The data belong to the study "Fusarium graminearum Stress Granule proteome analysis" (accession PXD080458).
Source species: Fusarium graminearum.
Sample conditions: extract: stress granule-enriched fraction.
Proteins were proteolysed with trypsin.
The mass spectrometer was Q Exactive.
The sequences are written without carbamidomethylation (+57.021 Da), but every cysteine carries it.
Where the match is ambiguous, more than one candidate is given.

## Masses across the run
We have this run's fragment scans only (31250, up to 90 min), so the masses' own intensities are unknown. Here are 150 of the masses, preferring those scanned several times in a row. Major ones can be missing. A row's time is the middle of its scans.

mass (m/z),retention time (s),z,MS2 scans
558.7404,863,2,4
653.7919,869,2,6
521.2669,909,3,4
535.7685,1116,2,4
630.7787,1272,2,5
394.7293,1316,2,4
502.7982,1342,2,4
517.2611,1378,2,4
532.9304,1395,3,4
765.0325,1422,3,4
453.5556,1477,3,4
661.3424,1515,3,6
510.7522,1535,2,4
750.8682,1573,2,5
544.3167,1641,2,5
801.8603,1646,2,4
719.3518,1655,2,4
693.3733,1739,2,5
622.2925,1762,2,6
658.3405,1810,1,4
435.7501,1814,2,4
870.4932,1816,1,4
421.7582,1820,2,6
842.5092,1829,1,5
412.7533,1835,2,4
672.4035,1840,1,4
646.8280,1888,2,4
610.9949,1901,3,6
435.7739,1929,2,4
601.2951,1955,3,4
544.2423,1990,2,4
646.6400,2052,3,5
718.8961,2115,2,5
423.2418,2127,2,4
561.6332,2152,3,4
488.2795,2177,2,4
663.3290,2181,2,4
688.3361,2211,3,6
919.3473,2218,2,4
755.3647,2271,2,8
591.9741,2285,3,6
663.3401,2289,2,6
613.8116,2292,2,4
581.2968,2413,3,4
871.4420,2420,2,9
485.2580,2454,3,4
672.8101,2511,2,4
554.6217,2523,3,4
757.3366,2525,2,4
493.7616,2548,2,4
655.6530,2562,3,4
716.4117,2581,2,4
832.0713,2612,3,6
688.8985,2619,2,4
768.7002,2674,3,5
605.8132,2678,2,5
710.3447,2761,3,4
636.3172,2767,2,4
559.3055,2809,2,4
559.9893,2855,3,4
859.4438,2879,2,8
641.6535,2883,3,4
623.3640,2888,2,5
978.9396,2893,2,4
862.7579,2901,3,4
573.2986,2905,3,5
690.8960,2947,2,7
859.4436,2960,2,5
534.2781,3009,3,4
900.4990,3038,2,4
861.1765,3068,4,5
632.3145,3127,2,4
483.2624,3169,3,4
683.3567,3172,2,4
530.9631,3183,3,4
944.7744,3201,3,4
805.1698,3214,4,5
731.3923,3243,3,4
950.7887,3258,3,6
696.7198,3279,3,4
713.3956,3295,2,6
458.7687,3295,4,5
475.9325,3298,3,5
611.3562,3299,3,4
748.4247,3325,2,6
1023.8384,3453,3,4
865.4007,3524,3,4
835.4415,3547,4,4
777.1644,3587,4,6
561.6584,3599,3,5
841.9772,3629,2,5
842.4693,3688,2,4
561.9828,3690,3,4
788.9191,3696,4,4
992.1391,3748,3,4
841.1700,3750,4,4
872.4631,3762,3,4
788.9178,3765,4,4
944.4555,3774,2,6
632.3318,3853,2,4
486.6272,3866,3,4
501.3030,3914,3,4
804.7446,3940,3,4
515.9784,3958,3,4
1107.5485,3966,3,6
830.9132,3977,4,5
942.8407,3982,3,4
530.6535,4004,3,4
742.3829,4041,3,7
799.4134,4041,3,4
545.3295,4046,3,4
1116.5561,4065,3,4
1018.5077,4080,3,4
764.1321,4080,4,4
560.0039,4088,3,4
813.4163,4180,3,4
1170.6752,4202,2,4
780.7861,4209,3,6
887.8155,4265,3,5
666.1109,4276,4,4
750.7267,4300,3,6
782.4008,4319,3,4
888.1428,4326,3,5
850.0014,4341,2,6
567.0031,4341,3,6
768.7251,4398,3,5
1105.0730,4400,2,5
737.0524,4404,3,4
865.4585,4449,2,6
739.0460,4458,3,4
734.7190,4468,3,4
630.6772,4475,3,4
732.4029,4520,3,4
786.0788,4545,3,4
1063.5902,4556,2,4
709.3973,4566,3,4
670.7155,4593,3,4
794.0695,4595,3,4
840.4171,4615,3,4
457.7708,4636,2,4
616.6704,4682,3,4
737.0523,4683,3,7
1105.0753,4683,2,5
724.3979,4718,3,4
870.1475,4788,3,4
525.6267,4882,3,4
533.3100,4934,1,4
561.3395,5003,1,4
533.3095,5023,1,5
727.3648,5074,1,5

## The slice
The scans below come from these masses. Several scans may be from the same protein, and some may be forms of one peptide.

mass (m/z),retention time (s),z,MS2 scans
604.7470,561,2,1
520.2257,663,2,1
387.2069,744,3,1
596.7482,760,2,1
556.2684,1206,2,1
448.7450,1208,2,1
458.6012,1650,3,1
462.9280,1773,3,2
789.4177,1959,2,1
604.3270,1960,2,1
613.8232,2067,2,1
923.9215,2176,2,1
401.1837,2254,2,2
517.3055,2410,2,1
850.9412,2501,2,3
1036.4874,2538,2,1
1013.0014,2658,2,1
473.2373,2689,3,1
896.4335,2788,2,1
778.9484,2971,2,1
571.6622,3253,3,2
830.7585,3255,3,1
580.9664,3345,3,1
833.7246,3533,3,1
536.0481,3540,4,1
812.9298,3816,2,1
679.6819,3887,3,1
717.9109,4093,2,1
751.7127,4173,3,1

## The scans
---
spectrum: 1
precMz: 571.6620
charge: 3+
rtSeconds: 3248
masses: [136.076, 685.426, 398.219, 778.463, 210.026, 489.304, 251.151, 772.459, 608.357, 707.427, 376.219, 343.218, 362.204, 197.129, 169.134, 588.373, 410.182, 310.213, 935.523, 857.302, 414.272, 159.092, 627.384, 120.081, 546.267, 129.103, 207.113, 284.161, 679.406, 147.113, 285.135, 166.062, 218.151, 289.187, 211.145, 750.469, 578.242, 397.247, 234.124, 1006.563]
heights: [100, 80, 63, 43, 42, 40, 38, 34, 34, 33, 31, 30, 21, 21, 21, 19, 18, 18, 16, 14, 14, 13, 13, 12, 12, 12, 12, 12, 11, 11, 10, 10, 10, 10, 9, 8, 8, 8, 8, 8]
Peak labels:
| m/z | ion |
|---|---|
| 147.113 | y1 |
| 218.151 | y2 |
| 289.187 | y3 |
| 376.219 | y4 |
| 489.304 | y5 |
| 588.373 | y6 |
| 685.426 | y7 |
| 343.218 | y7(2+) |
| 772.459 | y8 |
| 935.523 | y9 |
| 1006.563 | y10 |
| 251.151 | b2 |
| 398.219 | b3 |
| 608.357 | b5 |
| 707.427 | b6 |
| 778.463 | b7 |
| 129.103 | y1-18 |
| 750.469 | a7 |
| 169.134 | internal-PV-28 |
| 197.129 | internal-PV |
| 211.145 | internal-PL |
| 284.161 | internal-SPV |
| 285.135 | internal-HF |
| 310.213 | internal-PLV |
| 397.247 | internal-SPVI |
| 120.081 | imm F |
| 136.076 | imm Y |
Match: IHFPLVAYSPVISAAK - 99%
Source protein: Tubulin alpha chain (TUB1, Q5I2J3, Gibberella zeae)

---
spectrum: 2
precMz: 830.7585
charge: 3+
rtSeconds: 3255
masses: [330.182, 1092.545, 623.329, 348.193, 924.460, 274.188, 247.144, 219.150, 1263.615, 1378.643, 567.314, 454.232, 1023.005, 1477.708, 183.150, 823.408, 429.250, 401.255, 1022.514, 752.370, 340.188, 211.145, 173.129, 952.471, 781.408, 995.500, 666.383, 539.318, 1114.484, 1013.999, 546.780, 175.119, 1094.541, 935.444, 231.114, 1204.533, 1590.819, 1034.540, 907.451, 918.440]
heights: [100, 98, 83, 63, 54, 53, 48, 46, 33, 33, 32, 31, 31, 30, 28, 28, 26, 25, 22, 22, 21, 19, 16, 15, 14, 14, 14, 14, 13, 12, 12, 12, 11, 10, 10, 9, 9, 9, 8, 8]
Peak labels:
| m/z | ion |
|---|---|
| 175.119 | y1 |
| 274.188 | y2 |
| 623.329 | y5 |
| 752.370 | y6 |
| 823.408 | y7 |
| 924.460 | y8 |
| 995.500 | y9 |
| 1092.545 | y10 |
| 546.780 | y10(2+) |
| 1263.615 | y12 |
| 1378.643 | y13 |
| 1477.708 | y14 |
| 1022.514 | y19(2+) |
| 247.144 | b2 |
| 348.193 | b3 |
| 1013.999 | y19-17(2+) |
| 330.182 | b3-18 |
| 429.250 | b4-18 |
| 219.150 | a2 |
| 183.150 | internal-PI-28 |
| 211.145 | internal-PI |
| 340.188 | internal-PIE |
| 454.232 | internal-PIEN |
| 567.314 | internal-PIENI |
| 666.383 | internal-PIENIV |
Match: VFTVPIENIVDGNPATAEPHDVR - 99%
Source protein: Frg1-like family protein (FUG_LOCUS89523, A0A2H3GMV8, Gibberella zeae)

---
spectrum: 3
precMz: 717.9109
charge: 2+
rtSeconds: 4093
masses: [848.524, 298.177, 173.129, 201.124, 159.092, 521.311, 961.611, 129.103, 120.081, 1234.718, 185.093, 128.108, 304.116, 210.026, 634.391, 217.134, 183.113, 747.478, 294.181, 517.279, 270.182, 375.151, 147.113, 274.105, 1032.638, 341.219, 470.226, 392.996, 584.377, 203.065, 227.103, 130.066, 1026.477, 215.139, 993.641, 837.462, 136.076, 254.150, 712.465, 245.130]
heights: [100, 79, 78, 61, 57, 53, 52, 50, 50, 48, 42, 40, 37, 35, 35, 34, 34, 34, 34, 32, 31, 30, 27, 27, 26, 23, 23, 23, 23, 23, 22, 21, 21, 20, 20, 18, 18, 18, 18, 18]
Peak labels:
| m/z | ion |
|---|---|
| 147.113 | y1 |
| 294.181 | y2 |
| 521.311 | y4 |
| 634.391 | y5 |
| 747.478 | y6 |
| 848.524 | y7 |
| 961.611 | y8 |
| 1032.638 | y9 |
| 1234.718 | y11 |
| 201.124 | b2 |
| 129.103 | y1-18 |
| 183.113 | b2-18 |
| 173.129 | a2 |
| 203.065 | internal-SD |
| 215.139 | internal-LT |
| 274.105 | internal-SDA |
| 304.116 | internal-TSD |
| 341.219 | internal-LIN |
| 375.151 | internal-TSDA |
| 120.081 | imm F |
Match: VTSDALTLINLFK - 99%
Source protein: Peroxidase (FGRAMPH1_01T06119, A0A1C3YJ80, Gibberella zeae)

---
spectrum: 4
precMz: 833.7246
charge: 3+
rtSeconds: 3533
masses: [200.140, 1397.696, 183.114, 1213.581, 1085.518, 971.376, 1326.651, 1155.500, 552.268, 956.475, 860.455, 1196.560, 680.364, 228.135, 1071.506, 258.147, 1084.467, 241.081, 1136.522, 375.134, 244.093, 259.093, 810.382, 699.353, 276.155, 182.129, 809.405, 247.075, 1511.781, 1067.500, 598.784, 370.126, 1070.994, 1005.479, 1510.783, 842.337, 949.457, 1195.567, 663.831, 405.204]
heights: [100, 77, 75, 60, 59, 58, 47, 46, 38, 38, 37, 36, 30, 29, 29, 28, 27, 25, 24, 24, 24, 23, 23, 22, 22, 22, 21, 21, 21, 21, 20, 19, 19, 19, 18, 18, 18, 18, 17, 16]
Peak labels:
| m/z | ion |
|---|---|
| 276.155 | y2 |
| 552.268 | y4 |
| 680.364 | y5 |
| 809.405 | y6 |
| 956.475 | y7 |
| 1085.518 | y8 |
| 1213.581 | y9 |
| 1326.651 | y10 |
| 663.831 | y10(2+) |
| 1397.696 | y11 |
| 699.353 | y11(2+) |
| 1510.783 | y12 |
| 949.457 | y15(2+) |
| 1070.994 | y17(2+) |
| 1136.522 | y18(2+) |
| 228.135 | b2 |
| 258.147 | y2-18 |
| 1067.500 | y8-18 |
| 1195.567 | y9-18 |
| 1196.560 | y9-17 |
| 598.784 | y9-17(2+) |
| 842.337 | b7-18 |
| 971.376 | b8-18 |
| 1084.467 | b9-18 |
| 1155.500 | b10-18 |
| 200.140 | a2 |
| 241.081 | internal-EE-18 |
| 244.093 | internal-DQ |
| 247.075 | internal-MD |
| 259.093 | internal-EE |
| 375.134 | internal-MDQ |
| 1511.781 | y12+i |
Match: QVMDQEEEIALQEFEKFEEK - 99%
Source protein: Scaffold protein Nfu/NifU N-terminal domain-containing protein (FUG_LOCUS541973, A0A2H3HBT9, Gibberella zeae)

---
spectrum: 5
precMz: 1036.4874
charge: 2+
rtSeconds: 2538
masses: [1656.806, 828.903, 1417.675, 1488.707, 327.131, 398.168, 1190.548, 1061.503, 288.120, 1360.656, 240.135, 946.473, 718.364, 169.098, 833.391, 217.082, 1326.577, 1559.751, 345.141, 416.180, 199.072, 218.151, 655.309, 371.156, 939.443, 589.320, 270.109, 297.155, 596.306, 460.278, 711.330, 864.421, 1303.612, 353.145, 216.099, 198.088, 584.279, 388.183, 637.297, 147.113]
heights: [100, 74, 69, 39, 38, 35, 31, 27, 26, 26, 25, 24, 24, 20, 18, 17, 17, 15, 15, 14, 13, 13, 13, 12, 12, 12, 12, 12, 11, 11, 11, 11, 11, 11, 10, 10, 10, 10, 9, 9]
Peak labels:
| m/z | ion |
|---|---|
| 147.113 | y1 |
| 218.151 | y2 |
| 460.278 | y4 |
| 589.320 | y5 |
| 718.364 | y6 |
| 833.391 | y7 |
| 946.473 | y8 |
| 1061.503 | y9 |
| 1190.548 | y10 |
| 1360.656 | y12 |
| 1417.675 | y13 |
| 1488.707 | y14 |
| 1559.751 | y15 |
| 1656.806 | y16 |
| 828.903 | y16(2+) |
| 864.421 | y17(2+) |
| 216.099 | b3 |
| 345.141 | b4 |
| 416.180 | b5 |
| 655.309 | b8 |
| 198.088 | b3-18 |
| 327.131 | b4-18 |
| 398.168 | b5-18 |
| 637.297 | b8-18 |
| 388.183 | a5 |
| 169.098 | internal-AP |
| 199.072 | internal-SE-18 |
| 217.082 | internal-SE |
| 240.135 | internal-APA |
| 270.109 | internal-ASE-18 |
| 288.120 | internal-ASE |
| 297.155 | internal-PAAG |
Match: GASEAPAAGGLEDLDEEEIAK - 99%
Source protein: Chromosome 4, complete genome (FG09018.1, I1RXF2, Gibberella zeae)

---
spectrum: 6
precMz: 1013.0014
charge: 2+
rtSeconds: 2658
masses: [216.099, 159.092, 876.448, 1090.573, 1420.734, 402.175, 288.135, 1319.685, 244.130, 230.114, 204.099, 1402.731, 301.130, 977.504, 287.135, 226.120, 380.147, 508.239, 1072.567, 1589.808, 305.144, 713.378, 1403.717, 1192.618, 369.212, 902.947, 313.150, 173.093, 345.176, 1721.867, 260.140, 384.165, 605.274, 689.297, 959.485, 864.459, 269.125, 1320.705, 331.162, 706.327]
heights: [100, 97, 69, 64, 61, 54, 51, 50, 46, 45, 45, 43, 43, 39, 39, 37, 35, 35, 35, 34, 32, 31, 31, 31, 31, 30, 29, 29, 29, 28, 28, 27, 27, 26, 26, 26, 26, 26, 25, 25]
Peak labels: nothing assigned
Match: unknown

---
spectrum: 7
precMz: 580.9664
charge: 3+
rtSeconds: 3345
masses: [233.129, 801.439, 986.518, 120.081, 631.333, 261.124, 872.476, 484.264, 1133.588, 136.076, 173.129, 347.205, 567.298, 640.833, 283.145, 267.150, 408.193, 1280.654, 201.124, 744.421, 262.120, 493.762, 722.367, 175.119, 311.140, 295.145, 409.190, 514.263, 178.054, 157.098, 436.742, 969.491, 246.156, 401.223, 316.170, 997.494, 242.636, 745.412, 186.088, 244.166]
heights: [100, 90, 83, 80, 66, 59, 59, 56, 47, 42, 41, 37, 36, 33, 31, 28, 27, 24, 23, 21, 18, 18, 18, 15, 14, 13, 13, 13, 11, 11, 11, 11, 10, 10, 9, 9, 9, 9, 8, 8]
Peak labels:
| m/z | ion |
|---|---|
| 175.119 | y1 |
| 246.156 | y2 |
| 347.205 | y3 |
| 484.264 | y4 |
| 242.636 | y4(2+) |
| 631.333 | y5 |
| 316.170 | y5(2+) |
| 744.421 | y6 |
| 801.439 | y7 |
| 401.223 | y7(2+) |
| 872.476 | y8 |
| 436.742 | y8(2+) |
| 986.518 | y9 |
| 493.762 | y9(2+) |
| 1133.588 | y10 |
| 567.298 | y10(2+) |
| 1280.654 | y11 |
| 640.833 | y11(2+) |
| 722.367 | y12(2+) |
| 514.263 | y13(3+) |
| 201.124 | b2 |
| 969.491 | y9-17 |
| 173.129 | a2 |
| 186.088 | internal-NA |
| 233.129 | internal-PY-28 |
| 261.124 | internal-PY |
| 262.120 | internal-FN |
| 267.150 | internal-FF-28 |
| 283.145 | internal-YF-28 |
| 295.145 | internal-FF |
| 311.140 | internal-YF |
| 408.193 | internal-PYF |
| 409.190 | internal-FFN |
| 120.081 | imm F |
| 136.076 | imm Y |
Match: ISPYFFNAGLFHTAR - 99%
Source protein: Orotate phosphoribosyltransferase (FUG_LOCUS356140, A0A2H3G1S2, Gibberella zeae)

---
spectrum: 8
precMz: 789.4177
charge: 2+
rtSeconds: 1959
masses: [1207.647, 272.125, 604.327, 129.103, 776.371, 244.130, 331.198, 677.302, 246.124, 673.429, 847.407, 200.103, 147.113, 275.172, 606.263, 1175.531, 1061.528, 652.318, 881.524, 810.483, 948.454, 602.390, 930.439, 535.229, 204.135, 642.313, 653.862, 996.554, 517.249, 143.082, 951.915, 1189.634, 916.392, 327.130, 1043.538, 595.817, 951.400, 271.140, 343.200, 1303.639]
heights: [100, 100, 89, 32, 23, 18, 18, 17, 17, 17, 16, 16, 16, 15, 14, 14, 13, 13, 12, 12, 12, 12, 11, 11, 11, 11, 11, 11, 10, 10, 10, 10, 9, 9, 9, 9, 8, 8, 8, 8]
Peak labels:
| m/z | ion |
|---|---|
| 147.113 | y1 |
| 602.390 | y6 |
| 673.429 | y7 |
| 810.483 | y8 |
| 881.524 | y9 |
| 996.554 | y10 |
| 1207.647 | y12 |
| 604.327 | y12(2+) |
| 653.862 | y13(2+) |
| 272.125 | b3 |
| 129.103 | y1-18 |
| 1189.634 | y12-18 |
| 595.817 | y12-17(2+) |
| 244.130 | a3 |
| 143.082 | internal-AA |
| 327.130 | internal-PND |
| 343.200 | internal-AVAT |
| 535.229 | internal-PNDAH |
| 606.263 | internal-PNDAHA |
Match: GDVVPNDAHAAVATLK - 99%
Source protein: Tubulin alpha chain (TUB1, Q5I2J3, Gibberella zeae)

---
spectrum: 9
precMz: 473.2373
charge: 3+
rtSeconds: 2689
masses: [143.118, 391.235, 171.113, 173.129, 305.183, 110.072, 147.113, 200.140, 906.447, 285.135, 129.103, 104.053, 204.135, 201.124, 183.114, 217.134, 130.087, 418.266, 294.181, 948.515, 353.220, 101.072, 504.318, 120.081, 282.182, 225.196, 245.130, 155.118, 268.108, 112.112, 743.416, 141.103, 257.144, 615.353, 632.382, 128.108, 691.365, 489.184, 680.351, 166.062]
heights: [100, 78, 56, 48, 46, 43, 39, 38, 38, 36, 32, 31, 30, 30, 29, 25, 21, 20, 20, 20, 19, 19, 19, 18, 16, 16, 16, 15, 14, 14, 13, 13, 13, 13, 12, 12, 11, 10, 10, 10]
Peak labels:
| m/z | ion |
|---|---|
| 147.113 | y1 |
| 204.135 | y2 |
| 305.183 | y3 |
| 418.266 | y4 |
| 680.351 | y6 |
| 906.447 | y8 |
| 129.103 | y1-18 |
| 130.087 | y1-17 |
| 201.124 | y4-17(2+) |
| 200.140 | a2 |
| 489.184 | internal-PEMM |
| 104.053 | imm M |
| 110.072 | imm H |
| 120.081 | imm F |
Match: NLFHPEMMITGK - 99%
Source protein: Tubulin alpha chain (TUB1, Q5I2J3, Gibberella zeae)
Probable co-eluting peptide: AVVTVSTQQLPFK, 3+, precursor 473.27. Ions: b2 171.113, y2 294.181, y3 391.235, y4 504.318, y5 632.382, y8 948.515

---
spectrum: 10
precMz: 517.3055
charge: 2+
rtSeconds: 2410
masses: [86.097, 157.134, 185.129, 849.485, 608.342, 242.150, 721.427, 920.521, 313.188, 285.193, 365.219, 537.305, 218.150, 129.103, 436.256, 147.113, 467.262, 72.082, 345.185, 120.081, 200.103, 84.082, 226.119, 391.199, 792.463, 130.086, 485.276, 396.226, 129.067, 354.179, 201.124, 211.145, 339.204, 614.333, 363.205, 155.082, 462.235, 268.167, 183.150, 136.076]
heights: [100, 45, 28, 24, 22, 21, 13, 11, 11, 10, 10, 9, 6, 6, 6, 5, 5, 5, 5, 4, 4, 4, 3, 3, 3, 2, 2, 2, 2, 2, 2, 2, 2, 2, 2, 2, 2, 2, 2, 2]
Peak labels:
| m/z | ion |
|---|---|
| 147.113 | y1 |
| 218.150 | y2 |
| 365.219 | y3 |
| 436.256 | y4 |
| 537.305 | y5 |
| 608.342 | y6 |
| 721.427 | y7 |
| 792.463 | y8 |
| 849.485 | y9 |
| 920.521 | y10 |
| 185.129 | b2 |
| 242.150 | b3 |
| 313.188 | b4 |
| 129.103 | y1-18 |
| 130.086 | y1-17 |
| 201.124 | y2-17 |
| 157.134 | a2 |
| 285.193 | a4 |
| 129.067 | internal-AG |
| 200.103 | internal-AGA |
| 391.199 | internal-ATAF |
| 84.082 | imm K-17 |
| 86.097 | imm L/I |
| 120.081 | imm F |
Match: LAGAIATAFAK - 99%
Source protein: Orotate phosphoribosyltransferase (FUG_LOCUS356140, A0A2H3G1S2, Gibberella zeae)

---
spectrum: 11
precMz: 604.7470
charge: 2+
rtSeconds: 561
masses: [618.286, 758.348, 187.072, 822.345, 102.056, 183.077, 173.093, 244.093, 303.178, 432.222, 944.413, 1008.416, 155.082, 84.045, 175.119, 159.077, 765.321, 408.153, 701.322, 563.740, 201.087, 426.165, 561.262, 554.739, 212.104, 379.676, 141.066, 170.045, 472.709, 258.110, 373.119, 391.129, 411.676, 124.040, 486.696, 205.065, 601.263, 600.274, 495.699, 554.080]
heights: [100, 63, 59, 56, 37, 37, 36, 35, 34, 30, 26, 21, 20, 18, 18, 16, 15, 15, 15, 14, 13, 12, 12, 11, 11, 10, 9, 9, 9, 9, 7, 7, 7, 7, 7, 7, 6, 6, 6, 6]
Peak labels:
| m/z | ion |
|---|---|
| 175.119 | y1 |
| 303.178 | y2 |
| 432.222 | y3 |
| 561.262 | y4 |
| 618.286 | y5 |
| 765.321 | y6 |
| 822.345 | y7 |
| 411.676 | y7(2+) |
| 1008.416 | y9 |
| 201.087 | b2 |
| 258.110 | b3 |
| 600.274 | y5-18 |
| 601.263 | y5-17 |
| 701.322 | y6-64 |
| 758.348 | y7-64 |
| 379.676 | y7-64(2+) |
| 944.413 | y9-64 |
| 495.699 | y9-18(2+) |
| 183.077 | b2-18 |
| 426.165 | b5-18 |
| 102.056 | a1 |
| 173.093 | a2 |
| 159.077 | internal-GE-28 |
| 187.072 | internal-GE |
| 205.065 | internal-GM[Oxidation] |
| 244.093 | internal-GEG |
| 391.129 | internal-GEGM[Oxidation] |
| 84.045 | imm E-18 |
Match: EAGEGM[Oxidation]GEEQR - 99%
Source protein: Chromosome 4, complete genome (FG09018.1, I1RXF2, Gibberella zeae)

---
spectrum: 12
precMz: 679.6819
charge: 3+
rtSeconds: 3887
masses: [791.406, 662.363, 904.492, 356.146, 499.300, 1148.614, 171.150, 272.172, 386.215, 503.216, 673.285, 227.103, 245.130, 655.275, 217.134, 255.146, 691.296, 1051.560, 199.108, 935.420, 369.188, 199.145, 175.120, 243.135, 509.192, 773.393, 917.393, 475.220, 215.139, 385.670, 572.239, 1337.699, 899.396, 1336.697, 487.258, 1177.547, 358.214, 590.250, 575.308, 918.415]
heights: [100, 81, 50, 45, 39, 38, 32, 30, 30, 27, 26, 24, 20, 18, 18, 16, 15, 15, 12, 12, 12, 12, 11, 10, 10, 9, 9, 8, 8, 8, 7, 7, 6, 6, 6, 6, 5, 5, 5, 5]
Peak labels:
| m/z | ion |
|---|---|
| 175.120 | y1 |
| 272.172 | y2 |
| 386.215 | y3 |
| 499.300 | y4 |
| 662.363 | y5 |
| 791.406 | y6 |
| 904.492 | y7 |
| 1051.560 | y8 |
| 1148.614 | y9 |
| 1336.697 | y11 |
| 199.145 | b2 |
| 255.146 | y2-17 |
| 369.188 | y3-17 |
| 773.393 | y6-18 |
| 171.150 | a2 |
| 199.108 | internal-TP |
| 215.139 | internal-IE-28 |
| 217.134 | internal-PF-28 |
| 227.103 | internal-PE |
| 243.135 | internal-IE |
| 245.130 | internal-PF |
| 356.146 | internal-PEE |
| 358.214 | internal-PFI |
| 487.258 | internal-PFIE |
| 503.216 | internal-PEEF |
| 590.250 | internal-PEEFS |
| 691.296 | internal-PEEFST |
| 1337.699 | y11+i |
Match: VVPEEFSTPFIEYLNPR - 99%
Source protein: Scaffold protein Nfu/NifU N-terminal domain-containing protein (FUG_LOCUS541973, A0A2H3HBT9, Gibberella zeae)

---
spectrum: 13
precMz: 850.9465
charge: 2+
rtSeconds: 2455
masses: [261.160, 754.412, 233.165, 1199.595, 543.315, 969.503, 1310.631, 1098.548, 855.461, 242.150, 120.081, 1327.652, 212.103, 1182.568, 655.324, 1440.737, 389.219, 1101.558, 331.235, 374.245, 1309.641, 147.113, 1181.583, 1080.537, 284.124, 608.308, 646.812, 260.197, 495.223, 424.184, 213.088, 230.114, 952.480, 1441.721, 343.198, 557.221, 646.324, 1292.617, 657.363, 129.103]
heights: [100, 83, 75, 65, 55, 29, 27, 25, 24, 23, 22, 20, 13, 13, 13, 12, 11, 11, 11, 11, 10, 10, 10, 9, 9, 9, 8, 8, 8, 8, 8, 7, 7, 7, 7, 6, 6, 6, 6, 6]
Peak labels:
| m/z | ion |
|---|---|
| 147.113 | y1 |
| 260.197 | y2 |
| 331.235 | y3 |
| 543.315 | y5 |
| 657.363 | y6 |
| 754.412 | y7 |
| 855.461 | y8 |
| 969.503 | y9 |
| 1098.548 | y10 |
| 1199.595 | y11 |
| 1327.652 | y12 |
| 1440.737 | y13 |
| 261.160 | b2 |
| 374.245 | b3 |
| 129.103 | y1-18 |
| 952.480 | y9-17 |
| 1080.537 | y10-18 |
| 1181.583 | y11-18 |
| 1182.568 | y11-17 |
| 1309.641 | y12-18 |
| 1310.631 | y12-17 |
| 655.324 | y12-18(2+) |
| 233.165 | a2 |
| 212.103 | internal-PN |
| 213.088 | internal-PD |
| 230.114 | internal-QT |
| 242.150 | internal-IQ |
| 284.124 | internal-PDA |
| 343.198 | internal-IQT |
| 389.219 | internal-FIQ |
| 424.184 | internal-PNPD |
| 495.223 | internal-PNPDA |
| 608.308 | internal-PNPDAL |
| 120.081 | imm F |
Match: IFIQTENTPNPDALK - 99%
Source protein: Scaffold protein Nfu/NifU N-terminal domain-containing protein (FUG_LOCUS541973, A0A2H3HBT9, Gibberella zeae)

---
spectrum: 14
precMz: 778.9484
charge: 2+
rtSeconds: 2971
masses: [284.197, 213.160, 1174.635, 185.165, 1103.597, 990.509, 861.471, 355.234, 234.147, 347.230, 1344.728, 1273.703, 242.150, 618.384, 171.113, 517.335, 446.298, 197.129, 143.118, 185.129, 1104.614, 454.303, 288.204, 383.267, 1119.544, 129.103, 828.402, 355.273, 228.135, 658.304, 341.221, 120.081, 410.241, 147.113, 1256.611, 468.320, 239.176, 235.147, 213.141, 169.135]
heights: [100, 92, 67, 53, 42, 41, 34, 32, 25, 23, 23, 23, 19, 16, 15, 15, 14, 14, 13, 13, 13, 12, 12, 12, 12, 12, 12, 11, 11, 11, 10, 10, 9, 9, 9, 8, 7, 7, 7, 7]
Peak labels:
| m/z | ion |
|---|---|
| 147.113 | y1 |
| 234.147 | y2 |
| 347.230 | y3 |
| 446.298 | y4 |
| 517.335 | y5 |
| 618.384 | y6 |
| 861.471 | y8 |
| 990.509 | y9 |
| 1103.597 | y10 |
| 1174.635 | y11 |
| 1273.703 | y12 |
| 213.160 | b2 |
| 284.197 | b3 |
| 383.267 | b4 |
| 454.303 | b5 |
| 129.103 | y1-18 |
| 185.165 | a2 |
| 355.273 | a4 |
| 143.118 | internal-AV-28 |
| 171.113 | internal-AV |
| 185.129 | internal-LA |
| 242.150 | internal-AVA |
| 355.234 | internal-LAVA |
| 235.147 | y2+i |
Match: VLAVALENETAVLSK - 99%
Source protein: Chromosome 4, complete genome (FG09018.1, I1RXF2, Gibberella zeae)

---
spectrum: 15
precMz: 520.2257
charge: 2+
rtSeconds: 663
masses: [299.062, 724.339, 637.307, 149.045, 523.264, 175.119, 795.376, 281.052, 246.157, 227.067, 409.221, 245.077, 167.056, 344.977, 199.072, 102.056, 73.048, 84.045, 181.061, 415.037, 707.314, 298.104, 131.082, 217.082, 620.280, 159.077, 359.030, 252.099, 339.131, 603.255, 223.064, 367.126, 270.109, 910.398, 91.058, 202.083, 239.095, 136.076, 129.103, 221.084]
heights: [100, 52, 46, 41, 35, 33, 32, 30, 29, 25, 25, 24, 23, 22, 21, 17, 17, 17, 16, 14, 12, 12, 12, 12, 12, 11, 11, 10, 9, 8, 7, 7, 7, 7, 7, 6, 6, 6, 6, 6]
Peak labels:
| m/z | ion |
|---|---|
| 175.119 | y1 |
| 246.157 | y2 |
| 409.221 | y3 |
| 523.264 | y4 |
| 637.307 | y5 |
| 724.339 | y6 |
| 795.376 | y7 |
| 910.398 | y8 |
| 245.077 | b2 |
| 620.280 | y5-17 |
| 707.314 | y6-17 |
| 227.067 | b2-18 |
| 298.104 | b3-18 |
| 102.056 | a1 |
| 217.082 | a2 |
| 131.082 | internal-AS-28 |
| 159.077 | internal-AS |
| 202.083 | internal-SN |
| 84.045 | imm E-18 |
| 136.076 | imm Y |
Match: EDASNNYAR - 99%
Source protein: Tubulin alpha chain (TUB1, Q5I2J3, Gibberella zeae)

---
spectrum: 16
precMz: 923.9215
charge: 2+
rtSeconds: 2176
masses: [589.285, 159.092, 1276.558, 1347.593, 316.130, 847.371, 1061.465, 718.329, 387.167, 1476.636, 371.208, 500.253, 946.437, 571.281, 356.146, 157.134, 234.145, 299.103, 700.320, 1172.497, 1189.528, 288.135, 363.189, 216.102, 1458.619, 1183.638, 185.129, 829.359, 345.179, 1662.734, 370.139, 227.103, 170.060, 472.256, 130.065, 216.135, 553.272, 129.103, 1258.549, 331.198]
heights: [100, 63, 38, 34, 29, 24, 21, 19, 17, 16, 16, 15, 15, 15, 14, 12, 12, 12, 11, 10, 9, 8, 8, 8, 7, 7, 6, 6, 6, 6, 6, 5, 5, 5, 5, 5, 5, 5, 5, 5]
Peak labels:
| m/z | ion |
|---|---|
| 234.145 | y2 |
| 363.189 | y3 |
| 589.285 | y5 |
| 718.329 | y6 |
| 847.371 | y7 |
| 946.437 | y8 |
| 1061.465 | y9 |
| 1189.528 | y10 |
| 1276.558 | y11 |
| 1347.593 | y12 |
| 1476.636 | y13 |
| 185.129 | b2 |
| 371.208 | b3 |
| 500.253 | b4 |
| 129.103 | y1-18 |
| 216.135 | y2-18 |
| 345.179 | y3-18 |
| 700.320 | y6-18 |
| 829.359 | y7-18 |
| 1172.497 | y10-17 |
| 1458.619 | y13-18 |
| 157.134 | a2 |
| 472.256 | a4 |
| 227.103 | internal-EP |
| 288.135 | internal-WE-28 |
| 316.130 | internal-WE |
| 356.146 | internal-EEP |
| 387.167 | internal-WEA |
| 159.092 | imm W |
Match: AIWEASQDVEEPEESK - 99%
Source protein: Chromosome 4, complete genome (FG09018.1, I1RXF2, Gibberella zeae)

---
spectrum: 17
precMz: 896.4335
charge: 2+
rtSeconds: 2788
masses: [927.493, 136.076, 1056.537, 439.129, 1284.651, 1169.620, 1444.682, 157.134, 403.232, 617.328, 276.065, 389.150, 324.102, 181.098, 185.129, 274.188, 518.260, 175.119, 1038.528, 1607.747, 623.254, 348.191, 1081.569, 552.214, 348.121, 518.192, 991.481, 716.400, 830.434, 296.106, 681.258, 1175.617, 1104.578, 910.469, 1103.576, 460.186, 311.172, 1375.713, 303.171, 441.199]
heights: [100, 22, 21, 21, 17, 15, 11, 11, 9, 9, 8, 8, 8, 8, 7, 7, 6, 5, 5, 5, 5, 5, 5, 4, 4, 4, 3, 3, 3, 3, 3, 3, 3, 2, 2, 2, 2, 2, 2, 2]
Peak labels:
| m/z | ion |
|---|---|
| 175.119 | y1 |
| 274.188 | y2 |
| 403.232 | y3 |
| 518.260 | y4 |
| 617.328 | y5 |
| 716.400 | y6 |
| 830.434 | y7 |
| 927.493 | y8 |
| 1056.537 | y9 |
| 1169.620 | y10 |
| 1284.651 | y11 |
| 1444.682 | y12 |
| 1607.747 | y13 |
| 185.129 | b2 |
| 348.191 | b3 |
| 623.254 | b5 |
| 910.469 | y8-17 |
| 1038.528 | y9-18 |
| 157.134 | a2 |
| 276.065 | internal-CD |
| 296.106 | internal-YC-28 |
| 311.172 | internal-PNV |
| 324.102 | internal-YC |
| 389.150 | internal-CDL |
| 439.129 | internal-YCD |
| 518.192 | internal-CDLE |
| 552.214 | internal-IYCD |
| 136.076 | imm Y |
Match: AIYCDLEPNVVDEVR - 99%
Source protein: Tubulin alpha chain (TUB1, Q5I2J3, Gibberella zeae)

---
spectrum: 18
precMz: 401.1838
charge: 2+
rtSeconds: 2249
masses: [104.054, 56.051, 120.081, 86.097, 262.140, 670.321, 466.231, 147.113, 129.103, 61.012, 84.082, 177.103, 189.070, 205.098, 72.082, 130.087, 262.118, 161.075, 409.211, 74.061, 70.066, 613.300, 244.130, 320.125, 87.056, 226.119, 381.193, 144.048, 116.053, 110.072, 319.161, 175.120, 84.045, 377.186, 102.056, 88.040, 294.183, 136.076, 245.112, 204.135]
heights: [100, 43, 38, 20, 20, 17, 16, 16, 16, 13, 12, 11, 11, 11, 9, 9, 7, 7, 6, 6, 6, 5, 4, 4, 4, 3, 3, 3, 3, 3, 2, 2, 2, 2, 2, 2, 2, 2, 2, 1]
Peak labels:
| m/z | ion |
|---|---|
| 147.113 | y1 |
| 262.140 | y2 |
| 409.211 | y3 |
| 466.231 | y4 |
| 613.300 | y5 |
| 670.321 | y6 |
| 189.070 | b2 |
| 129.103 | y1-18 |
| 130.087 | y1-17 |
| 244.130 | y2-18 |
| 245.112 | y2-17 |
| 161.075 | a2 |
| 177.103 | internal-GF-28 |
| 205.098 | internal-GF |
| 262.118 | internal-GFG |
| 320.125 | internal-GFD |
| 84.082 | imm K-17 |
| 88.040 | imm D |
| 104.054 | imm M |
| 120.081 | imm F |
Match: MGFGFDK - 99%
Source protein: Chromosome 4, complete genome (FG09018.1, I1RXF2, Gibberella zeae)

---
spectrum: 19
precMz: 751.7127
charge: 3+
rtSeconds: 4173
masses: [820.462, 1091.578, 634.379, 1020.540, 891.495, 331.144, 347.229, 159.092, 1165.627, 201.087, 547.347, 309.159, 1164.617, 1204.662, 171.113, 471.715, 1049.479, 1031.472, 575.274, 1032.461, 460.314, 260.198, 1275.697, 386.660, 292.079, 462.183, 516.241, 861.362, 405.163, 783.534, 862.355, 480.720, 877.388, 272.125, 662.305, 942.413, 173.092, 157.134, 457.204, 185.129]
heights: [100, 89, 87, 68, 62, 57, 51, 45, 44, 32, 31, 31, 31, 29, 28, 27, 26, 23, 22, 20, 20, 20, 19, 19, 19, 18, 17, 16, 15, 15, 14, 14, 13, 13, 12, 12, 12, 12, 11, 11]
Peak labels:
| m/z | ion |
|---|---|
| 260.198 | y2 |
| 347.229 | y3 |
| 460.314 | y4 |
| 547.347 | y5 |
| 634.379 | y6 |
| 820.462 | y7 |
| 891.495 | y8 |
| 1020.540 | y9 |
| 1091.578 | y10 |
| 1204.662 | y11 |
| 1275.697 | y12 |
| 171.113 | b2 |
| 331.144 | b3 |
| 462.183 | b4 |
| 575.274 | b5 |
| 662.305 | b6 |
| 877.388 | b8 |
| 1049.479 | b10 |
| 1031.472 | b10-18 |
| 1032.461 | b10-17 |
| 157.134 | internal-AI-28 |
| 173.092 | internal-TA |
| 185.129 | internal-AI |
| 201.087 | internal-AE |
| 272.125 | internal-AEA |
| 292.079 | internal-CM |
| 405.163 | internal-CML |
| 159.092 | imm W |
Match: AVCMLSNTTAIAEAWSSLSLK - 99%
Source protein: Tubulin alpha chain (TUB1, Q5I2J3, Gibberella zeae)

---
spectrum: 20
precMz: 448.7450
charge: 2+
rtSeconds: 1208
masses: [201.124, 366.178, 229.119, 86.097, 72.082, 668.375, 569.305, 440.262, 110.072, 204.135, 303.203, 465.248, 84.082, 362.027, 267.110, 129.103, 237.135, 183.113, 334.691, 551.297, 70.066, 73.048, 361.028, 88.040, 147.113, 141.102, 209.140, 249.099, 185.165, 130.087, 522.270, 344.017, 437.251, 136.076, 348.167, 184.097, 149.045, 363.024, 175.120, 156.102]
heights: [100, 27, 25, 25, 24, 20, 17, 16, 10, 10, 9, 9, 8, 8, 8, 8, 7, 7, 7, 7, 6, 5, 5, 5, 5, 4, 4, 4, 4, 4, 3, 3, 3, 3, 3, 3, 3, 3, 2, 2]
Peak labels:
| m/z | ion |
|---|---|
| 147.113 | y1 |
| 204.135 | y2 |
| 303.203 | y3 |
| 440.262 | y4 |
| 569.305 | y5 |
| 668.375 | y6 |
| 334.691 | y6(2+) |
| 229.119 | b2 |
| 129.103 | y1-18 |
| 130.087 | y1-17 |
| 551.297 | y5-18 |
| 88.040 | a1 |
| 201.124 | a2 |
| 209.140 | internal-HV-28 |
| 237.135 | internal-HV |
| 249.099 | internal-EH-18 |
| 267.110 | internal-EH |
| 348.167 | internal-VEH-18 |
| 366.178 | internal-VEH |
| 465.248 | internal-VEHV |
| 72.082 | imm V |
| 84.082 | imm K-17 |
| 86.097 | imm L/I |
| 110.072 | imm H |
Match: DLVEHVGK - 99%
Source protein: Chromosome 4, complete genome (FG09018.1, I1RXF2, Gibberella zeae)

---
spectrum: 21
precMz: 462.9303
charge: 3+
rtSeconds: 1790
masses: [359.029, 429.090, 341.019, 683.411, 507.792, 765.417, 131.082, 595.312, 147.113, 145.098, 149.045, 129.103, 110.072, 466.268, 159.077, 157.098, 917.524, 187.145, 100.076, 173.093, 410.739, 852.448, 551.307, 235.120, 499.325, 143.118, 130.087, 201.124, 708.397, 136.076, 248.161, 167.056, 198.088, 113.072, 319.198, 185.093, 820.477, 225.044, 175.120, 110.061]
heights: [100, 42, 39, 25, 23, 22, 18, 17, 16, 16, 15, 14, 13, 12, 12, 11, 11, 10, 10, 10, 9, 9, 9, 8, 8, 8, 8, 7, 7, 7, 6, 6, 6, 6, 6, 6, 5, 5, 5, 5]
Peak labels:
| m/z | ion |
|---|---|
| 147.113 | y1 |
| 145.098 | y3(2+) |
| 499.325 | y5 |
| 683.411 | y7 |
| 820.477 | y8 |
| 410.739 | y8(2+) |
| 917.524 | y9 |
| 507.792 | y10(2+) |
| 551.307 | y11(2+) |
| 173.093 | b2 |
| 129.103 | y1-18 |
| 130.087 | y1-17 |
| 201.124 | y2-17 |
| 110.072 | imm H |
Match: ATISPPHPSPLAAK - 99%
Source protein: Scaffold protein Nfu/NifU N-terminal domain-containing protein (FUG_LOCUS541973, A0A2H3HBT9, Gibberella zeae)
Probable co-eluting peptide: ASGLEFATK, 2+, precursor 462.25. Ions: b2 159.077, y2 248.161, y3 319.198, y4 466.268, y5 595.312, y6 708.397, y7 765.417, y8 852.448

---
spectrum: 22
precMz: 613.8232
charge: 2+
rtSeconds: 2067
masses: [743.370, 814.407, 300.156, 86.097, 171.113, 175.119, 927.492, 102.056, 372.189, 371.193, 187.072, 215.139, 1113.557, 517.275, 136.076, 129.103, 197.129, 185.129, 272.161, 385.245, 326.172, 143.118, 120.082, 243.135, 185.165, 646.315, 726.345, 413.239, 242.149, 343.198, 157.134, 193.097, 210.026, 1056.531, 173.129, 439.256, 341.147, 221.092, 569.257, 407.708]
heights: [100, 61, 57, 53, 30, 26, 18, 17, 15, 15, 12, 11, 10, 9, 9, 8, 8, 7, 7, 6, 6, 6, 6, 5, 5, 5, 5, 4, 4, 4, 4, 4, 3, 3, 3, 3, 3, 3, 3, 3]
Peak labels:
| m/z | ion |
|---|---|
| 175.119 | y1 |
| 517.275 | y4 |
| 646.315 | y5 |
| 743.370 | y6 |
| 372.189 | y6(2+) |
| 814.407 | y7 |
| 407.708 | y7(2+) |
| 927.492 | y8 |
| 1056.531 | y9 |
| 1113.557 | y10 |
| 171.113 | b2 |
| 300.156 | b3 |
| 413.239 | b4 |
| 726.345 | y6-17 |
| 143.118 | a2 |
| 272.161 | a3 |
| 385.245 | a4 |
| 157.134 | internal-IA-28 |
| 185.129 | internal-IA |
| 187.072 | internal-GE |
| 215.139 | internal-EI-28 |
| 243.135 | internal-EI |
| 341.147 | internal-PEN |
| 371.193 | internal-GEIA |
| 569.257 | internal-PENLD |
| 86.097 | imm L/I |
| 102.056 | imm E |
Match: LGEIAPENLDR - 99%
Source protein: Orotate phosphoribosyltransferase (FUG_LOCUS356140, A0A2H3G1S2, Gibberella zeae)

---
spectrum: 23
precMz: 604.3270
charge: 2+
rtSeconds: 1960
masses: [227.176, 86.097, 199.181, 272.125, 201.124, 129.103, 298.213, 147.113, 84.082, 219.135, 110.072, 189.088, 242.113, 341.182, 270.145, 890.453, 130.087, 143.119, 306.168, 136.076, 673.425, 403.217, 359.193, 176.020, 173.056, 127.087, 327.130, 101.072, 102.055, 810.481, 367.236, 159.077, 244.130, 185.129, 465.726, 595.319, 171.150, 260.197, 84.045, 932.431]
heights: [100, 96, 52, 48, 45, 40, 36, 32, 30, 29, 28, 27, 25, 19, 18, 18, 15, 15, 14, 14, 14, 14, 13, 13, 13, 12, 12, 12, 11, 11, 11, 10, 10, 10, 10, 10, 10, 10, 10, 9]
Compared with scan 8, the neutral mass is about 370.18 Da lighter. Shared peaks include scan 8's y1, y7 and y8.
Peak labels:
| m/z | ion |
|---|---|
| 147.113 | y1 |
| 260.197 | y2 |
| 673.425 | y7 |
| 810.481 | y8 |
| 327.130 | b3 |
| 129.103 | y1-18 |
| 130.087 | y1-17 |
| 465.726 | b10-18(2+) |
| 595.319 | parent-18(2+) |
| 84.082 | imm K-17 |
| 86.097 | imm L/I |
| 110.072 | imm H |
Match: PNDAHAAVATLK - 75%
Source protein: Tubulin alpha chain (TUB1, Q5I2J3, Gibberella zeae), if the peptide is right

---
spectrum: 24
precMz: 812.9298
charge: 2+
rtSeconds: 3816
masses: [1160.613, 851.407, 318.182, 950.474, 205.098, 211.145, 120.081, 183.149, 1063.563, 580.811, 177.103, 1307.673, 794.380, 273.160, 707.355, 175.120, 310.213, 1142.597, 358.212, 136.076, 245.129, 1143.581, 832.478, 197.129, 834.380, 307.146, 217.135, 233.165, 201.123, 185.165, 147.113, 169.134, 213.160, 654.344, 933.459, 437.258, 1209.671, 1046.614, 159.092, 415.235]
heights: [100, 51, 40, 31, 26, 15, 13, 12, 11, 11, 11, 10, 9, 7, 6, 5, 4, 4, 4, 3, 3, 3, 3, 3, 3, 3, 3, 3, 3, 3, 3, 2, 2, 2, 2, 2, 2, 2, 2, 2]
Peak labels:
| m/z | ion |
|---|---|
| 175.120 | y1 |
| 707.355 | y6 |
| 794.380 | y7 |
| 851.407 | y8 |
| 950.474 | y9 |
| 1063.563 | y10 |
| 1160.613 | y11 |
| 580.811 | y11(2+) |
| 1307.673 | y12 |
| 654.344 | y12(2+) |
| 205.098 | b2 |
| 318.182 | b3 |
| 834.380 | y8-17 |
| 933.459 | y9-17 |
| 1142.597 | y11-18 |
| 1143.581 | y11-17 |
| 177.103 | a2 |
| 183.149 | internal-PL-28 |
| 185.165 | internal-LV-28 |
| 211.145 | internal-PL |
| 213.160 | internal-LV |
| 217.135 | internal-FP-28 |
| 245.129 | internal-FP |
| 310.213 | internal-PLV |
| 358.212 | internal-LFP |
| 120.081 | imm F |
Match: GFLFPLVGSGTCTLR - 99%
Source protein: Uncharacterized protein (MDCFG202_LOCUS34060, A0A4U9EZ26, Gibberella zeae)

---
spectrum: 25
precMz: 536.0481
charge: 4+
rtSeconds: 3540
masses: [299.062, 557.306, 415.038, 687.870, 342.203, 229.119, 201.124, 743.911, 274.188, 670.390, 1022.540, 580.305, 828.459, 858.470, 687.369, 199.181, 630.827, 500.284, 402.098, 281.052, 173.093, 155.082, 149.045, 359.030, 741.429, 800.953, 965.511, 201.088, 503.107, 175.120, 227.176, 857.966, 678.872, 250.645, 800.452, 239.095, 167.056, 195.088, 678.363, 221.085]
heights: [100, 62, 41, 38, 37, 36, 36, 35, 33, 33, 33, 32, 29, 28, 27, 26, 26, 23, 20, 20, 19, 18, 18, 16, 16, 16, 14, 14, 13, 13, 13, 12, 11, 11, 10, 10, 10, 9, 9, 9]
Peak labels:
| m/z | ion |
|---|---|
| 175.120 | y1 |
| 274.188 | y2 |
| 500.284 | y4 |
| 250.645 | y4(2+) |
| 557.306 | y5 |
| 670.390 | y6 |
| 741.429 | y7 |
| 828.459 | y8 |
| 965.511 | y9 |
| 1022.540 | y10 |
| 580.305 | y11(2+) |
| 630.827 | y12(2+) |
| 687.369 | y13(2+) |
| 743.911 | y14(2+) |
| 800.452 | y15(2+) |
| 857.966 | y16(2+) |
| 201.088 | b2 |
| 678.363 | y13-18(2+) |
| 173.093 | a2 |
| 155.082 | internal-GP |
| 195.088 | internal-HG |
| 199.181 | internal-LL-28 |
| 201.124 | internal-LD-28 |
| 227.176 | internal-LL |
| 229.119 | internal-LD |
| 342.203 | internal-LLD |
| 687.870 | y13(2+)+i |
| 800.953 | y15(2+)+i |
Match: EALLDLLLTHGHSAIGPEVR - 99%
Source protein: Uncharacterized protein (MDCFG202_LOCUS34060, A0A4U9EZ26, Gibberella zeae)

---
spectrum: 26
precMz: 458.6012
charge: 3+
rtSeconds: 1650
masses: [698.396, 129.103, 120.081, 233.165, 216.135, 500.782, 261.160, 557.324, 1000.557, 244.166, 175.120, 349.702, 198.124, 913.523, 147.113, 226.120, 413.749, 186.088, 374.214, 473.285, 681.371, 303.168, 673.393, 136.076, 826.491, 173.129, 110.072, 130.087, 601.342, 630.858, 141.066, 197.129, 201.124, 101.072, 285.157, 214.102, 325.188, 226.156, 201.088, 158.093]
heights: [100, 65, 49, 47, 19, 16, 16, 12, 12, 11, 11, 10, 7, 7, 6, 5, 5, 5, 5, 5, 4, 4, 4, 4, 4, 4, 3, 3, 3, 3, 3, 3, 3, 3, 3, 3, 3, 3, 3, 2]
Peak labels:
| m/z | ion |
|---|---|
| 175.120 | y1 |
| 374.214 | y3 |
| 473.285 | y4 |
| 601.342 | y5 |
| 698.396 | y6 |
| 349.702 | y6(2+) |
| 826.491 | y7 |
| 413.749 | y7(2+) |
| 913.523 | y8 |
| 1000.557 | y9 |
| 500.782 | y9(2+) |
| 557.324 | y10(2+) |
| 630.858 | y11(2+) |
| 261.160 | b2 |
| 158.093 | y1-17 |
| 681.371 | y6-17 |
| 233.165 | a2 |
| 173.129 | internal-IS-28 |
| 198.124 | internal-PQ-28 |
| 201.124 | internal-IS |
| 216.135 | internal-SK |
| 226.120 | internal-PQ |
| 226.156 | internal-KP |
| 285.157 | internal-SSK-18 |
| 303.168 | internal-SSK |
| 325.188 | internal-PQV |
| 101.072 | imm Q |
| 120.081 | imm F |
Match: IFISSKPQVAQR - 99%
Source protein: Uncharacterized protein (MDCFG202_LOCUS34060, A0A4U9EZ26, Gibberella zeae)

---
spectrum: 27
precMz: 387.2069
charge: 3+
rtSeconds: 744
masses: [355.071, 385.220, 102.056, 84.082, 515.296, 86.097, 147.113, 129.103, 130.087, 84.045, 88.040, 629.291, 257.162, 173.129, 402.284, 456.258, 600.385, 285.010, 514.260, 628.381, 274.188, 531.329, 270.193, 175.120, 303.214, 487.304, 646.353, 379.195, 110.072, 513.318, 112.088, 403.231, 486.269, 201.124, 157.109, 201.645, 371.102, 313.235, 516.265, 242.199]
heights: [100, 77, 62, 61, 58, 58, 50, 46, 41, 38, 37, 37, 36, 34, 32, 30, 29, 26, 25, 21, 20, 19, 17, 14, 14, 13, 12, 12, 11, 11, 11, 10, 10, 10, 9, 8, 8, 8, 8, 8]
Peak labels:
| m/z | ion |
|---|---|
| 147.113 | y1 |
| 303.214 | y2 |
| 402.284 | y3 |
| 201.645 | y3(2+) |
| 531.329 | y4 |
| 646.353 | y5 |
| 270.193 | b2 |
| 385.220 | b3 |
| 514.260 | b4 |
| 629.291 | b5 |
| 129.103 | y1-18 |
| 130.087 | y1-17 |
| 513.318 | y4-18 |
| 257.162 | y4-18(2+) |
| 379.195 | y6-18(2+) |
| 242.199 | a2 |
| 486.269 | a4 |
| 84.045 | imm E-18 |
| 84.082 | imm K-17 |
| 86.097 | imm L/I |
| 88.040 | imm D |
| 102.056 | imm E |
| 112.088 | imm R-17 |
Match: RLDEDEVRK - 99%
Source protein: Frg1-like family protein (FUG_LOCUS89523, A0A2H3GMV8, Gibberella zeae)

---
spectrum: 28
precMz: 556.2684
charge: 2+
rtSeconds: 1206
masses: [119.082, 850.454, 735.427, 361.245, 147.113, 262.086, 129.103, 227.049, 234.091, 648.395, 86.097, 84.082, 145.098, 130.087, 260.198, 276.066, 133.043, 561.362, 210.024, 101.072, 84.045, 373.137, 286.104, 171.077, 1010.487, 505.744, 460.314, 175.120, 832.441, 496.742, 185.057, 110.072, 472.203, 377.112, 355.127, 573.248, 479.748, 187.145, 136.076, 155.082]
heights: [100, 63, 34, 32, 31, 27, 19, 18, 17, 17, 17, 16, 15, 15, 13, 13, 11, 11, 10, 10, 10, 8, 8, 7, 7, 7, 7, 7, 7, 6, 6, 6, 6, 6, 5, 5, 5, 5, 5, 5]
Peak labels:
| m/z | ion |
|---|---|
| 147.113 | y1 |
| 260.198 | y2 |
| 361.245 | y3 |
| 460.314 | y4 |
| 561.362 | y5 |
| 648.395 | y6 |
| 735.427 | y7 |
| 850.454 | y8 |
| 1010.487 | y9 |
| 505.744 | y9(2+) |
| 262.086 | b2 |
| 377.112 | b3 |
| 129.103 | y1-18 |
| 130.087 | y1-17 |
| 832.441 | y8-18 |
| 496.742 | y9-18(2+) |
| 234.091 | a2 |
| 276.066 | internal-CD |
| 84.082 | imm K-17 |
| 86.097 | imm L/I |
| 133.043 | imm C(cam) |
Match: TCDSSTVTLK - 99%
Source protein: Scaffold protein Nfu/NifU N-terminal domain-containing protein (FUG_LOCUS541973, A0A2H3HBT9, Gibberella zeae)

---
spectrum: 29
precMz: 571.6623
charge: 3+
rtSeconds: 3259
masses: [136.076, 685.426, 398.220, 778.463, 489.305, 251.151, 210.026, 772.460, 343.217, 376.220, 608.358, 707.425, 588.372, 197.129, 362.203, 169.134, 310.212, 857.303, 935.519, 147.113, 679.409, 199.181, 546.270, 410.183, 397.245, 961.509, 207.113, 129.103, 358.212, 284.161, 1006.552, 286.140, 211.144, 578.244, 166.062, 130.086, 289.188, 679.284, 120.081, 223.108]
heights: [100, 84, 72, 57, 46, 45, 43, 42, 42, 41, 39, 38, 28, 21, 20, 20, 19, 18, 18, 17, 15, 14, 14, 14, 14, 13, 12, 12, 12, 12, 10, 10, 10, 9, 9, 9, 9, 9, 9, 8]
Same precursor as scan 1 and at about the same time. The peaks in common include that scan's y4, y5, y6, y7, y7(2+), y8, y9 and y10.
Peak labels:
| m/z | ion |
|---|---|
| 147.113 | y1 |
| 289.188 | y3 |
| 376.220 | y4 |
| 489.305 | y5 |
| 588.372 | y6 |
| 685.426 | y7 |
| 343.217 | y7(2+) |
| 772.460 | y8 |
| 935.519 | y9 |
| 1006.552 | y10 |
| 251.151 | b2 |
| 398.220 | b3 |
| 608.358 | b5 |
| 707.425 | b6 |
| 778.463 | b7 |
| 129.103 | y1-18 |
| 130.086 | y1-17 |
| 358.212 | y4-18 |
| 169.134 | internal-PV-28 |
| 197.129 | internal-PV |
| 211.144 | internal-PL |
| 284.161 | internal-SPV |
| 310.212 | internal-PLV |
| 397.245 | internal-SPVI |
| 120.081 | imm F |
| 136.076 | imm Y |
Match: IHFPLVAYSPVISAAK - 99%
Source protein: Tubulin alpha chain (TUB1, Q5I2J3, Gibberella zeae)

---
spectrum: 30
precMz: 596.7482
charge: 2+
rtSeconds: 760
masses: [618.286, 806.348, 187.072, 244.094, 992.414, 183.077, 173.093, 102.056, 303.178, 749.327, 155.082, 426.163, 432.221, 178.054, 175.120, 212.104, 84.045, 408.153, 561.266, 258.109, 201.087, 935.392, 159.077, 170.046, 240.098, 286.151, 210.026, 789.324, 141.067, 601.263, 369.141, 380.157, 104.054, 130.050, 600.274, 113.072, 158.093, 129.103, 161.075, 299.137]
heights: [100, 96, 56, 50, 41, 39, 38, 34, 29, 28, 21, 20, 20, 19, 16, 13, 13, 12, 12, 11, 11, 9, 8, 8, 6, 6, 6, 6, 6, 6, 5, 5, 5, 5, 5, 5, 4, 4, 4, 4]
Compared with scan 11, this peptide measures about 16.00 Da lighter. Recurring here: scan 11's b2, b3, y1, y2, y3, y4 and y5. Shifted by that mass: that scan's y6 to 749.327, y7 to 806.348, y9 to 992.414.
Peak labels:
| m/z | ion |
|---|---|
| 175.120 | y1 |
| 303.178 | y2 |
| 432.221 | y3 |
| 561.266 | y4 |
| 618.286 | y5 |
| 749.327 | y6 |
| 806.348 | y7 |
| 935.392 | y8 |
| 992.414 | y9 |
| 201.087 | b2 |
| 258.109 | b3 |
| 158.093 | y1-17 |
| 286.151 | y2-17 |
| 600.274 | y5-18 |
| 601.263 | y5-17 |
| 789.324 | y7-17 |
| 183.077 | b2-18 |
| 240.098 | b3-18 |
| 369.141 | b4-18 |
| 426.163 | b5-18 |
| 102.056 | a1 |
| 173.093 | a2 |
| 159.077 | internal-GE-28 |
| 187.072 | internal-GE |
| 244.094 | internal-GEG |
| 84.045 | imm E-18 |
| 104.054 | imm M |
Match: EAGEGMGEEQR - 99%
Source protein: Chromosome 4, complete genome (FG09018.1, I1RXF2, Gibberella zeae)

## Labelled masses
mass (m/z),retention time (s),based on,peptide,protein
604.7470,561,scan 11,EAGEGM[Oxidation]GEEQR,"Chromosome 4, complete genome (I1RXF2)"
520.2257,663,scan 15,EDASNNYAR,TUB1
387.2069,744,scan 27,RLDEDEVRK,Frg1-like family protein (A0A2H3GMV8)
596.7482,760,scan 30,EAGEGMGEEQR,"Chromosome 4, complete genome (I1RXF2)"
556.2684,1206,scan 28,TCDSSTVTLK,Scaffold protein Nfu/NifU N-terminal domain-containing protein (A0A2H3HBT9)
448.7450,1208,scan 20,DLVEHVGK,"Chromosome 4, complete genome (I1RXF2)"
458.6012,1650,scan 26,IFISSKPQVAQR,Uncharacterized protein (A0A4U9EZ26)
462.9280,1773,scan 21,ATISPPHPSPLAAK,Scaffold protein Nfu/NifU N-terminal domain-containing protein (A0A2H3HBT9)
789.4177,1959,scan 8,GDVVPNDAHAAVATLK,TUB1
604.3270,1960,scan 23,PNDAHAAVATLK (uncertain),"TUB1, if the peptide is right"
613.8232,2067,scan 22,LGEIAPENLDR,Orotate phosphoribosyltransferase (A0A2H3G1S2)
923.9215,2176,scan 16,AIWEASQDVEEPEESK,"Chromosome 4, complete genome (I1RXF2)"
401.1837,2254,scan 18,MGFGFDK,"Chromosome 4, complete genome (I1RXF2)"
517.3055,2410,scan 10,LAGAIATAFAK,Orotate phosphoribosyltransferase (A0A2H3G1S2)
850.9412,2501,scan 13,IFIQTENTPNPDALK,Scaffold protein Nfu/NifU N-terminal domain-containing protein (A0A2H3HBT9)
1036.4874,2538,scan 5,GASEAPAAGGLEDLDEEEIAK,"Chromosome 4, complete genome (I1RXF2)"
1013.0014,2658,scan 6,no label,-
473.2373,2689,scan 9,NLFHPEMMITGK,TUB1
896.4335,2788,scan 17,AIYCDLEPNVVDEVR,TUB1
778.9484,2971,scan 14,VLAVALENETAVLSK,"Chromosome 4, complete genome (I1RXF2)"
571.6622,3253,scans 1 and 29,IHFPLVAYSPVISAAK,TUB1
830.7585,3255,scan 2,VFTVPIENIVDGNPATAEPHDVR,Frg1-like family protein (A0A2H3GMV8)
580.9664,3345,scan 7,ISPYFFNAGLFHTAR,Orotate phosphoribosyltransferase (A0A2H3G1S2)
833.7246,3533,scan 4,QVMDQEEEIALQEFEKFEEK,Scaffold protein Nfu/NifU N-terminal domain-containing protein (A0A2H3HBT9)
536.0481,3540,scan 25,EALLDLLLTHGHSAIGPEVR,Uncharacterized protein (A0A4U9EZ26)
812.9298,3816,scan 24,GFLFPLVGSGTCTLR,Uncharacterized protein (A0A4U9EZ26)
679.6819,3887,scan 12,VVPEEFSTPFIEYLNPR,Scaffold protein Nfu/NifU N-terminal domain-containing protein (A0A2H3HBT9)
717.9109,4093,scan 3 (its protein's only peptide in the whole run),VTSDALTLINLFK,Peroxidase (A0A1C3YJ80) (rests on one peptide)
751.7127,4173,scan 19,AVCMLSNTTAIAEAWSSLSLK,TUB1

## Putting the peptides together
- Scans 1, 8, 9, 15, 17, 19 and 29: 6 peptides of Tubulin alpha chain (TUB1, Q5I2J3, Gibberella zeae). These scans cover residues 65-79, 85-105, 265-280, 321-336 and 374-394 of its 449 residues. Scan 23 may belong here too.
- Scans 2 and 27: 2 peptides of Frg1-like family protein (FUG_LOCUS89523, A0A2H3GMV8, Gibberella zeae). These scans cover residues 84-106 and 237-245 of its 272 residues.
- Scans 4, 12, 13, 21 and 28: 5 peptides of Scaffold protein Nfu/NifU N-terminal domain-containing protein (FUG_LOCUS541973, A0A2H3HBT9, Gibberella zeae). These scans cover residues 74-88, 95-125, 246-255 and 274-293 of its 304 residues.
- Scans 5, 11, 14, 16, 18, 20 and 30: 6 peptides of Chromosome 4, complete genome (FG09018.1, I1RXF2, Gibberella zeae). These scans cover residues 13-27, 117-124, 232-238, 247-262, 270-290 and 303-313 of its 328 residues.
- Scans 7, 10 and 22: 3 peptides of Orotate phosphoribosyltransferase (FUG_LOCUS356140, A0A2H3G1S2, Gibberella zeae). These scans cover residues 34-59 and 93-103 of its 234 residues.
- Scans 24, 25 and 26: 3 peptides of Uncharacterized protein (MDCFG202_LOCUS34060, A0A4U9EZ26, Gibberella zeae). These scans cover residues 249-260, 301-315 and 439-458 of its 487 residues.